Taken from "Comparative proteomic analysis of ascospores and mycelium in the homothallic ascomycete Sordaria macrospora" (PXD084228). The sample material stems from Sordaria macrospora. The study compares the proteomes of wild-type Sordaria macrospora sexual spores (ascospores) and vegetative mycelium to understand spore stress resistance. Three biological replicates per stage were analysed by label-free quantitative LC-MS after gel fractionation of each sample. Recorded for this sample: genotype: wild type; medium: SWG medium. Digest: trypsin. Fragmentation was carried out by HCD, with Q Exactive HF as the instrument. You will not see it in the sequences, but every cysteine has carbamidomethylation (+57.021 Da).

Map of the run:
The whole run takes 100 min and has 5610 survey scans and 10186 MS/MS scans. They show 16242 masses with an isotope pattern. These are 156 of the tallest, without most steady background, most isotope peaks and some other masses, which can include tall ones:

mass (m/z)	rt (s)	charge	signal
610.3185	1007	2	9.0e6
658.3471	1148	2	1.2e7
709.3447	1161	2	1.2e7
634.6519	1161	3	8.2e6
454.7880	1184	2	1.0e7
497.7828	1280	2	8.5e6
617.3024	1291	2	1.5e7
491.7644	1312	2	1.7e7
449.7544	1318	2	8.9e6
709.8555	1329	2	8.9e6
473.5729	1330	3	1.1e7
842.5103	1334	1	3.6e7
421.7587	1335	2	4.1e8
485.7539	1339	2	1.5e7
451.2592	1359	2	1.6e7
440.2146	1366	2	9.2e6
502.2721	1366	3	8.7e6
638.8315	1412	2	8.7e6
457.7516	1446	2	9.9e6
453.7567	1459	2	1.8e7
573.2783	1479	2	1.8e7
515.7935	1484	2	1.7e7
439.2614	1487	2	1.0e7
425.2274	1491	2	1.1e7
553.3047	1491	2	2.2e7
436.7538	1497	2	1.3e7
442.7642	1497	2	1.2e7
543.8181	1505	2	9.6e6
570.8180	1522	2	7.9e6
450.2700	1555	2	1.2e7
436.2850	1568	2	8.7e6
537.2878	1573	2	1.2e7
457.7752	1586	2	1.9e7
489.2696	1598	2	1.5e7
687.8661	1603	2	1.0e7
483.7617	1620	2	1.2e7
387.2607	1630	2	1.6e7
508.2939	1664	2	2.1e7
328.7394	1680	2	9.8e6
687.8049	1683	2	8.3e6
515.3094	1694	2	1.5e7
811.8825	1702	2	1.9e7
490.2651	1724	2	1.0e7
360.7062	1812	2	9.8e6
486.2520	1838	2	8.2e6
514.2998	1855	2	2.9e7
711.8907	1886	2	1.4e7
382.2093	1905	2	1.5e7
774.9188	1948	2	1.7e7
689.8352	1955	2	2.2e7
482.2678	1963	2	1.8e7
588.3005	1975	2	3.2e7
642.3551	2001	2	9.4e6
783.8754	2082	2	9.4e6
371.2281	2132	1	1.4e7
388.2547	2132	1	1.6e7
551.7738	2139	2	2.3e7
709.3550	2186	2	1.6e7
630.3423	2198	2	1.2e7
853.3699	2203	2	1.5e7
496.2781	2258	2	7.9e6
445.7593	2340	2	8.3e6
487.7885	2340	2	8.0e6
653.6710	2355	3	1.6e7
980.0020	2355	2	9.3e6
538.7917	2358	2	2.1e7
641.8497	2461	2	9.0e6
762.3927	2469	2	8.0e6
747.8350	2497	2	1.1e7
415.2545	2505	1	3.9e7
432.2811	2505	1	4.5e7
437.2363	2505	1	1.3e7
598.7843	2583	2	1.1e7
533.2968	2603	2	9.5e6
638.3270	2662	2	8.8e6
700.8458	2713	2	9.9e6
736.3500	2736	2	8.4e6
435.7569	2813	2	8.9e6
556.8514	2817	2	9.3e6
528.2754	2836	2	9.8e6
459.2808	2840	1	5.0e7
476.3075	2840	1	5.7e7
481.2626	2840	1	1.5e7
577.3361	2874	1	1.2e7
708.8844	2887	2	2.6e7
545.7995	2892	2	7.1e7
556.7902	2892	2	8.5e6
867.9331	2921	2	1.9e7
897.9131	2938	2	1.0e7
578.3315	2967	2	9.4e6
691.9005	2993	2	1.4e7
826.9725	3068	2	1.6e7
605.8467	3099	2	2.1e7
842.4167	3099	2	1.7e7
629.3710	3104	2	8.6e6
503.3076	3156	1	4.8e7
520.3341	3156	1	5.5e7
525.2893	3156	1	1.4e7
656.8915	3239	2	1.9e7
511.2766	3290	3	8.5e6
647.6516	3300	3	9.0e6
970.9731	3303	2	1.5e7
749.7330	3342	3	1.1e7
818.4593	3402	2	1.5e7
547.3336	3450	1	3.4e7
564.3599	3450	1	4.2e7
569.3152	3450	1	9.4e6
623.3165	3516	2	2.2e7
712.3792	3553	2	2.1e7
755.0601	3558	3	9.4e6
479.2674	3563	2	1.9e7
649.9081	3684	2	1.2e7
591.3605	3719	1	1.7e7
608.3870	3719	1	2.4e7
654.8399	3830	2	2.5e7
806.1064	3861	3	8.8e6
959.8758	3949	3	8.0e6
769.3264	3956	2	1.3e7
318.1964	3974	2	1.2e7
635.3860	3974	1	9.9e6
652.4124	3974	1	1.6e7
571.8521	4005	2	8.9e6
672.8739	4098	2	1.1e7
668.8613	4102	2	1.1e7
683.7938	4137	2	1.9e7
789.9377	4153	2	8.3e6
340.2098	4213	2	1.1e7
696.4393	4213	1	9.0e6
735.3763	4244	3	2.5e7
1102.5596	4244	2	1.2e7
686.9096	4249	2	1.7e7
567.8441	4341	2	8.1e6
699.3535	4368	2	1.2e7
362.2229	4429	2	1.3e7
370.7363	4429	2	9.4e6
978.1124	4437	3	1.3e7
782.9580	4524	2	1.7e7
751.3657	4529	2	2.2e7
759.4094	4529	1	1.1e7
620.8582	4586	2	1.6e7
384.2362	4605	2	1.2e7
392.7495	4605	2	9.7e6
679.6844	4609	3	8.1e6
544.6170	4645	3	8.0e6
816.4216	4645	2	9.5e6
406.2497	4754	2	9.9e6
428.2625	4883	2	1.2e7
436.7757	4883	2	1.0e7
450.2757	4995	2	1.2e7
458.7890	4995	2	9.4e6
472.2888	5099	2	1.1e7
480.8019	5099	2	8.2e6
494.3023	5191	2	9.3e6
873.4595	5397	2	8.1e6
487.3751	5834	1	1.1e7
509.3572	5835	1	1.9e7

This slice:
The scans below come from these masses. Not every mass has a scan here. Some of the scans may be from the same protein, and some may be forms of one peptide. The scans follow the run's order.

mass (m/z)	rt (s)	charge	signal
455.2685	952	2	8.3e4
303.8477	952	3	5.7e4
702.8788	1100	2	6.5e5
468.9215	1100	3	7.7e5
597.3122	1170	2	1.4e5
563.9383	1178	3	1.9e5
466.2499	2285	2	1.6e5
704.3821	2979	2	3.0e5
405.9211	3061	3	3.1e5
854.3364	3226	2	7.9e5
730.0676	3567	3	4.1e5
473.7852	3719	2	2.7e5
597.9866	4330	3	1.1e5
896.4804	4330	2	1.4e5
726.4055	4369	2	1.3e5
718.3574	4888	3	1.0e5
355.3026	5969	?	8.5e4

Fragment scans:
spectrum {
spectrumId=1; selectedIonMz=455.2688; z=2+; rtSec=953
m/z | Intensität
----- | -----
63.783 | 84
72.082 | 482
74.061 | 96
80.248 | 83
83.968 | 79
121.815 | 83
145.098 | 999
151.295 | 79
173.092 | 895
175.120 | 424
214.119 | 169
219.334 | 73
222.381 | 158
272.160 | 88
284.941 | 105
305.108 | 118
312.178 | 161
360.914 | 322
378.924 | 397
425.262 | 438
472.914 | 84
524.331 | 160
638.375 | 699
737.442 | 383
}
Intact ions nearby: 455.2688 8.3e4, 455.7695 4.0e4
First choice: TAVNVLHR, probability 0.99
Protein: Single-stranded DNA-binding protein (SMACR_02284, A0A8S8ZKF1)
Annotated peaks: 145.098: a2+ | 173.092: b2+ | 638.375: y5+ | 72.082: imm. V | 425.262: y3+ | 175.120: y1+ | 737.442: y6+ | 214.119: int(VN) | 312.178: y2+ | 524.331: y4+ | 74.061: a1+ | 272.160: b3+

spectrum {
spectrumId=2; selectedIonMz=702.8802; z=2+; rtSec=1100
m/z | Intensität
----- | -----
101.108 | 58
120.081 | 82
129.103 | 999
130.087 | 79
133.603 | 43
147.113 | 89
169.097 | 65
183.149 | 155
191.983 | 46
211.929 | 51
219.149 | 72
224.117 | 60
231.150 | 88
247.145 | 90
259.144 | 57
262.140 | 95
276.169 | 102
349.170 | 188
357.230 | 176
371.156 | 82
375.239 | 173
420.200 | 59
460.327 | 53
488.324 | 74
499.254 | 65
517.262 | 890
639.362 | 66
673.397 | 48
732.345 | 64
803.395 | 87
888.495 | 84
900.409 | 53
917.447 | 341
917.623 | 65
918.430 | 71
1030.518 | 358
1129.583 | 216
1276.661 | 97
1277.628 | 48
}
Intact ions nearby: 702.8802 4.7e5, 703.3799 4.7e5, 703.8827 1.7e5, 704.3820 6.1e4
First choice: KFVINASQPASDK, probability 0.99
Protein: 60S ribosomal protein L22 (SMACR_06549, A0A8S8ZXL2)
Annotated peaks: 129.103: y1-H2O+ | 517.262: y5+ | 1030.518: y10+ | 917.447: y9+ | 1129.583: y11+ | 349.170: y3+ | 357.230: b3-H2O+ | 375.239: b3+ | 276.169: b2+ | 1276.661: y12+ | 262.140: y2+ | 247.145: int(FV) | 147.113: y1+ | 803.395: y8+ | 888.495: b8+ | 120.081: imm. F | 371.156: int(PASD) | 130.087: y1-NH3+ | 488.324: b4+ | 219.149: int(FV-CO) | 499.254: y5-H2O+ | 169.097: int(PA) | 732.345: y7+ | 101.108: a1+ | 259.144: b2-NH3+ | 900.409: y9-NH3+ | 460.327: a4+ | 673.397: b6+

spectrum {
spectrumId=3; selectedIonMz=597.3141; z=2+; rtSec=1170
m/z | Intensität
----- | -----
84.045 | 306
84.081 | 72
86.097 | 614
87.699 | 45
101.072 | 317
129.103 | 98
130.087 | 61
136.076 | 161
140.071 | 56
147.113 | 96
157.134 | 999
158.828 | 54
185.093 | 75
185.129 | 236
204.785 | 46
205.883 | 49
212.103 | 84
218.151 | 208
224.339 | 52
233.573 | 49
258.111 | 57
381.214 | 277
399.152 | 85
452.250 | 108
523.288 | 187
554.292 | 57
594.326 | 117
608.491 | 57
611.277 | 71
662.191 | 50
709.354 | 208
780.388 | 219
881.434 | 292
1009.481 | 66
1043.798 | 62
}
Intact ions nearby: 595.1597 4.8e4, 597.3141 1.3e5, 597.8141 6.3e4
First choice: AIQTADAAAYAK, probability 0.99
Protein: GTP-binding protein ypt5 (SMACR_01582, A0A8S9A339)
Annotated peaks: 157.134: a2+ | 86.097: imm. L/I | 101.072: imm. Q | 84.045: imm. Q-NH3 | 881.434: y9+ | 381.214: y3+ | 185.129: b2+ | 780.388: y8+ | 709.354: y7+ | 218.151: y2+ | 523.288: y5+ | 136.076: imm. Y | 594.326: y6+ | 452.250: y4+ | 129.103: y1-H2O+ | 147.113: y1+ | 84.081: imm. K-NH3 | 1009.481: y10+ | 130.087: y1-NH3+ | 258.111: int(ADA)

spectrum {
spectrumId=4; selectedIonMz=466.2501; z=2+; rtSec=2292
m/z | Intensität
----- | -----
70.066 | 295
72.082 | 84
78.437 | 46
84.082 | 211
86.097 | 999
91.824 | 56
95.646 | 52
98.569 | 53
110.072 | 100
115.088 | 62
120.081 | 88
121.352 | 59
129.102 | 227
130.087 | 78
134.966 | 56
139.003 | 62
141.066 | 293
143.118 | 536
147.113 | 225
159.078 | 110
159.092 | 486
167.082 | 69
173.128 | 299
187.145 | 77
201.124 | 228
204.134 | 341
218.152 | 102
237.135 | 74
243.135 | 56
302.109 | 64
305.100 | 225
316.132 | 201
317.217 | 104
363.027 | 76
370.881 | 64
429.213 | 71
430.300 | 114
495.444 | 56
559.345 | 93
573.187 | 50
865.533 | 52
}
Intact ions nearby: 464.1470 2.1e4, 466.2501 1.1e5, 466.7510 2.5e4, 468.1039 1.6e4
First choice: ADWELIGK, probability 0.99
Protein: Large ribosomal subunit protein uL30m (SMACR_06776, A0A8S8ZPK3)
Annotated peaks: 86.097: imm. L/I | 159.092: imm. W | 204.134: y2+ | 129.102: y1-H2O+ | 147.113: y1+ | 84.082: imm. K-NH3 | 430.300: y4+ | 159.078: a2+ | 317.217: y3+ | 559.345: y5+ | 130.087: y1-NH3+ | 429.213: int(WEL)

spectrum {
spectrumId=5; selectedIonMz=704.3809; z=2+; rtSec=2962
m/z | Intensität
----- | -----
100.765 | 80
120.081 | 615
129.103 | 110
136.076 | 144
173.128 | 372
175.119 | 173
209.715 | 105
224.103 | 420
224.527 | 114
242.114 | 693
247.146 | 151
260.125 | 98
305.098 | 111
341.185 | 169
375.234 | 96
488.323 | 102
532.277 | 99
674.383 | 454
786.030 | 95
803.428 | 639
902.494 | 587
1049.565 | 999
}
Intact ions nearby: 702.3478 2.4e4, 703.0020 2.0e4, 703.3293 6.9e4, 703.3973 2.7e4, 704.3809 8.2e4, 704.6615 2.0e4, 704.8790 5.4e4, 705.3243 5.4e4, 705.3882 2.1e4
First choice: GTTVFVEGELSLR, probability 0.99
Protein: Single-stranded DNA-binding protein (SMACR_02284, A0A8S8ZKF1)
Annotated peaks: 1049.565: y9+ | 242.114: b3-H2O+ | 803.428: y7+ | 120.081: imm. F | 902.494: y8+ | 674.383: y6+ | 175.119: y1+ | 341.185: b4-H2O+ | 247.146: int(VF) | 488.323: y4+ | 260.125: b3+ | 375.234: y3+

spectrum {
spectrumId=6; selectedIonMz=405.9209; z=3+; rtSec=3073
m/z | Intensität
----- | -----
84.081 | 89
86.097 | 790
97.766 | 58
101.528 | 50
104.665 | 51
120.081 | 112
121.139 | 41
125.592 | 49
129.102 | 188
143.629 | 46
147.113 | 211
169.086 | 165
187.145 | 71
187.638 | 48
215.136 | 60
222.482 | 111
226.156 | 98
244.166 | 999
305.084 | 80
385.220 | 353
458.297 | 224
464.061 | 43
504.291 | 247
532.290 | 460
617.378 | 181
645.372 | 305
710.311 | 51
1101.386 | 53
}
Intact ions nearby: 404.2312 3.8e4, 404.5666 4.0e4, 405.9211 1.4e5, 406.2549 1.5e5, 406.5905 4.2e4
First choice: LRDFLLTLPK, probability 0.99
Protein: Single-stranded DNA-binding protein (SMACR_02284, A0A8S8ZKF1)
Annotated peaks: 244.166: y2+ | 86.097: imm. L/I | 532.290: b4+ | 385.220: b3+ | 645.372: b5+ | 504.291: a4+ | 458.297: y4+ | 147.113: y1+ | 129.102: y1-H2O+ | 617.378: a5+ | 120.081: imm. F | 226.156: y2-H2O+ | 84.081: imm. K-NH3

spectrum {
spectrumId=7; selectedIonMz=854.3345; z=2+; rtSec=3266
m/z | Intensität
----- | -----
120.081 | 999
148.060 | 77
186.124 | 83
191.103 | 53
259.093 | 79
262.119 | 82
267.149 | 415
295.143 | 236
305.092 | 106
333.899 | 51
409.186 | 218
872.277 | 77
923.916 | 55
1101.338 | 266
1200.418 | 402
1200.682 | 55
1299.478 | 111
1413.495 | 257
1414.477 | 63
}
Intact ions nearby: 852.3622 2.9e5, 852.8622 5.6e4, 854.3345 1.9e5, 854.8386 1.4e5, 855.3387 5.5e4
First choice: FFNVVNDEAEEDEE + a sodium ion in place of a proton (+21.982 Da) (site open), probability 0.40
Protein: 60S ribosomal protein L22 (SMACR_06549, A0A8S8ZXL2), if the peptide is right
Annotated peaks: 120.081: imm. F | 267.149: a2+ | 1200.418: y10+ | 1101.338: y9+ | 295.143: b2+ | 409.186: b3+ | 1299.478: y11+ | 262.119: int(FN) | 259.093: y2-H2O+ | 148.060: y1+ | 872.277: y7+

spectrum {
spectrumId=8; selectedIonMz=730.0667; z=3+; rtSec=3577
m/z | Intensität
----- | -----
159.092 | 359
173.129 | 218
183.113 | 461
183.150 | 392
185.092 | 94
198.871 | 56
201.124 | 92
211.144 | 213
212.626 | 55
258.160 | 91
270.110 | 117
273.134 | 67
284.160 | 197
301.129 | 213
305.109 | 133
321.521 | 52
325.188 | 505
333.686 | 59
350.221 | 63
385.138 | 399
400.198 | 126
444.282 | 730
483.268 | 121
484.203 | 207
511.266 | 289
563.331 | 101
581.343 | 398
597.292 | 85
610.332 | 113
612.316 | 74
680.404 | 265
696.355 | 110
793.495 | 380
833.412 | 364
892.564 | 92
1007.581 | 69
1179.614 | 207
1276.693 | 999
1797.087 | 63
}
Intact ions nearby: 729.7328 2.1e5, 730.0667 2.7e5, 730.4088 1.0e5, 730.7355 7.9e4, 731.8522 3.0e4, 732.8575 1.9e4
First choice: no reliable match

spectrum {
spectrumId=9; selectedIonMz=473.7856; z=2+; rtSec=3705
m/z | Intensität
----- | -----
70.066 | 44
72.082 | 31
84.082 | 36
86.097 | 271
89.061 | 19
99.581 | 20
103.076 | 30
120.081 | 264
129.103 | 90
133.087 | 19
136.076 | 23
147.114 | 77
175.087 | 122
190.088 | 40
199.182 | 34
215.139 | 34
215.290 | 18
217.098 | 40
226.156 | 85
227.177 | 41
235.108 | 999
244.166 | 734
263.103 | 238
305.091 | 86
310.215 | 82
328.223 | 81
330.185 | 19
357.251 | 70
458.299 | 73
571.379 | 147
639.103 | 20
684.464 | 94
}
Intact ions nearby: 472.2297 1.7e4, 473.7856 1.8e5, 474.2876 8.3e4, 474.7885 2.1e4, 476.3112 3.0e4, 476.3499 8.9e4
Against scan 6, this peptide measures about 269.18 Da lighter. Shared peaks include scan 6's y1+, y2+ and y4+. Shifted by that mass: scan 6's b4+ to 263.103 (b2+ here).
First choice: DFLLTLPK, probability 0.99
Protein: Single-stranded DNA-binding protein (SMACR_02284, A0A8S8ZKF1)
Annotated peaks: 235.108: a2+ | 244.166: y2+ | 86.097: imm. L/I | 120.081: imm. F | 263.103: b2+ | 571.379: y5+ | 684.464: y6+ | 129.103: y1-H2O+ | 226.156: y2-H2O+ | 310.215: int(LLT-H2O) | 328.223: int(LLT) | 147.114: y1+ | 458.299: y4+ | 357.251: y3+ | 70.066: imm. P | 227.177: int(LL) | 84.082: imm. K-NH3 | 215.139: int(LT) | 199.182: int(LL-CO)

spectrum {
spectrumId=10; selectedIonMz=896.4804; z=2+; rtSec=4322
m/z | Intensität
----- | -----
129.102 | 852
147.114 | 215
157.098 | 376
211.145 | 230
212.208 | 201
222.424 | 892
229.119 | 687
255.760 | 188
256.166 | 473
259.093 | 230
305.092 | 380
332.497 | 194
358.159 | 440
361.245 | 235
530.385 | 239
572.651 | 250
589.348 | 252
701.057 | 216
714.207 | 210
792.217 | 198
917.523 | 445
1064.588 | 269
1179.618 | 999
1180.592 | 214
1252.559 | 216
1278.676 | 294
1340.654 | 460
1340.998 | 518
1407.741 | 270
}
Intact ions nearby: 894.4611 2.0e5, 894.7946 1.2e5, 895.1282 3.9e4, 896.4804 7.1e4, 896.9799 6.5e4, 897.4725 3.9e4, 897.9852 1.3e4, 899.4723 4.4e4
First choice: GVVEEVDFTQVVETLK, probability 0.90
Protein: Large ribosomal subunit protein uL30m (SMACR_06776, A0A8S8ZPK3)
Annotated peaks: 1179.618: y10+ | 129.102: a2+ | 229.119: int(VE) | 256.166: b3+ | 917.523: y8+ | 358.159: int(VEE) | 157.098: b2+ | 1278.676: y11+ | 1407.741: y12+ | 1064.588: y9+ | 589.348: y5+ | 361.245: y3+ | 259.093: int(EE) | 147.114: y1+

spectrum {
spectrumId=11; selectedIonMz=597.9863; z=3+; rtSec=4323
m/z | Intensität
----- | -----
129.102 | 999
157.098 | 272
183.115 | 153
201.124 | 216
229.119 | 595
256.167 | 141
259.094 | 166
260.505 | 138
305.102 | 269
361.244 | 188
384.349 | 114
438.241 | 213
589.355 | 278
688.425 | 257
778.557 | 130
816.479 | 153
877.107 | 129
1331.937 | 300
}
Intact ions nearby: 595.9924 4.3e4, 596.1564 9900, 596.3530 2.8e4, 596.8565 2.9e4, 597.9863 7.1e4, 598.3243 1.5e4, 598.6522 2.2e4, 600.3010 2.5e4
Same neutral mass as scan 10, in a different charge state and at about the same time. Shared peaks include that scan's b2+, b3+, y3+ and y5+.
First choice: GVVEEVDFTQVVETLK, probability 0.90
Protein: Large ribosomal subunit protein uL30m (SMACR_06776, A0A8S8ZPK3)
Annotated peaks: 129.102: a2+ | 229.119: int(VE) | 589.355: y5+ | 157.098: b2+ | 688.425: y6+ | 201.124: int(VE-CO) | 361.244: y3+ | 259.094: int(EE) | 816.479: y7+ | 256.167: b3+

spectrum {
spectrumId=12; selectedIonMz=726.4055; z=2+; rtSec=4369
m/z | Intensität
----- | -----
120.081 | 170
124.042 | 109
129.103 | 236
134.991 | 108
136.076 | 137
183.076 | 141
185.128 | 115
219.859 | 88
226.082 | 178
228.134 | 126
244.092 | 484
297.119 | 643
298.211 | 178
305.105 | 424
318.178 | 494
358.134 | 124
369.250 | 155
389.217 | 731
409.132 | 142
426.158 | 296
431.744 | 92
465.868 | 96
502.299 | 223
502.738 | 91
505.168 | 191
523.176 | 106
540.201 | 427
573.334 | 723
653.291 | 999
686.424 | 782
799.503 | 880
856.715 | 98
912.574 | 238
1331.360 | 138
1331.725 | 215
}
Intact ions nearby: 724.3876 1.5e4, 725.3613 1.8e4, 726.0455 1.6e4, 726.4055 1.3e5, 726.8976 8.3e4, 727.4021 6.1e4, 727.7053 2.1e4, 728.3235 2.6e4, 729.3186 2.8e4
First choice: (pyro)-QANENIIIALAGNK, probability 0.90
Protein: GTP-binding protein ypt5 (SMACR_01582, A0A8S9A339)
Annotated peaks: 653.291: b6+ | 799.503: y8+ | 686.424: y7+ | 389.217: y4+ | 573.334: y6+ | 297.119: b3+ | 318.178: y3+ | 244.092: int(NE) | 540.201: b5+ | 426.158: b4+ | 912.574: y9+ | 129.103: y1-H2O+ | 502.299: y5+ | 298.211: int(IIA) | 226.082: int(NE-H2O) | 369.250: int(IALA) | 409.132: b4-NH3+ | 183.076: b2+ | 228.134: int(NI) | 358.134: int(NEN) | 185.128: int(IA) | 523.176: b5-NH3+

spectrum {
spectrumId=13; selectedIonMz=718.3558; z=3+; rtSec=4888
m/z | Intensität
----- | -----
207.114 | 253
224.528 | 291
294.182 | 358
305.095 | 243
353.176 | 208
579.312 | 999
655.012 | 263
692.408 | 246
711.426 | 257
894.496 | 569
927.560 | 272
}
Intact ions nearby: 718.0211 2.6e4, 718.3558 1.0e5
First choice: FSEDSFTPSFITTIGIDFK isolated at M+1, probability 0.60
Protein: SEC4 protein (SMACR_00950, A0A8S8ZVV7), if the peptide is right
Annotated peaks: 579.312: y5+ | 894.496: y8+ | 294.182: y2+ | 207.114: a2+ | 692.408: y6+

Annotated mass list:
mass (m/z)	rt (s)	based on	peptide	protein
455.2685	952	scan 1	TAVNVLHR	Single-stranded DNA-binding protein (A0A8S8ZKF1)
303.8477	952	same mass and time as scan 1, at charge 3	TAVNVLHR	Single-stranded DNA-binding protein (A0A8S8ZKF1)
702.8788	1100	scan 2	KFVINASQPASDK	60S ribosomal protein L22 (A0A8S8ZXL2)
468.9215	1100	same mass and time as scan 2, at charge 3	KFVINASQPASDK	60S ribosomal protein L22 (A0A8S8ZXL2)
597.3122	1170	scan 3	AIQTADAAAYAK	GTP-binding protein ypt5 (A0A8S9A339)
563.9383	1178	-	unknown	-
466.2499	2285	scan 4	ADWELIGK	Large ribosomal subunit protein uL30m (A0A8S8ZPK3)
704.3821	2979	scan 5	GTTVFVEGELSLR	Single-stranded DNA-binding protein (A0A8S8ZKF1)
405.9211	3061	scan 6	LRDFLLTLPK	Single-stranded DNA-binding protein (A0A8S8ZKF1)
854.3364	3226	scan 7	FFNVVNDEAEEDEE and a sodium ion in place of a proton (+21.982 Da), position not fixed by the fragments (only a guess)	60S ribosomal protein L22 (A0A8S8ZXL2), if the peptide is right
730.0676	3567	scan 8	unknown	-
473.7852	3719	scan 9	DFLLTLPK	Single-stranded DNA-binding protein (A0A8S8ZKF1)
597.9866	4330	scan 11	GVVEEVDFTQVVETLK	Large ribosomal subunit protein uL30m (A0A8S8ZPK3)
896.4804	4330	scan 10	GVVEEVDFTQVVETLK	Large ribosomal subunit protein uL30m (A0A8S8ZPK3)
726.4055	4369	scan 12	(pyro)-QANENIIIALAGNK	GTP-binding protein ypt5 (A0A8S9A339)
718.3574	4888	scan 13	FSEDSFTPSFITTIGIDFK isolated at M+1 (uncertain)	SEC4 protein (A0A8S8ZVV7), if the peptide is right
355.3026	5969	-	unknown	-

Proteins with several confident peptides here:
- Scans 1, 5, 6 and 9: 4 peptides of Single-stranded DNA-binding protein (SMACR_02284, A0A8S8ZKF1). These scans cover residues 82-104 and 115-122 of its 159 residues.
- Scans 3 and 12: 2 peptides of GTP-binding protein ypt5 (SMACR_01582, A0A8S9A339). These scans cover residues 121-134 and 146-157 of its 220 residues.
- Scans 4, 10 and 11: 2 peptides of Large ribosomal subunit protein uL30m (SMACR_06776, A0A8S8ZPK3). These scans cover residues 92-107 and 144-151 of its 162 residues.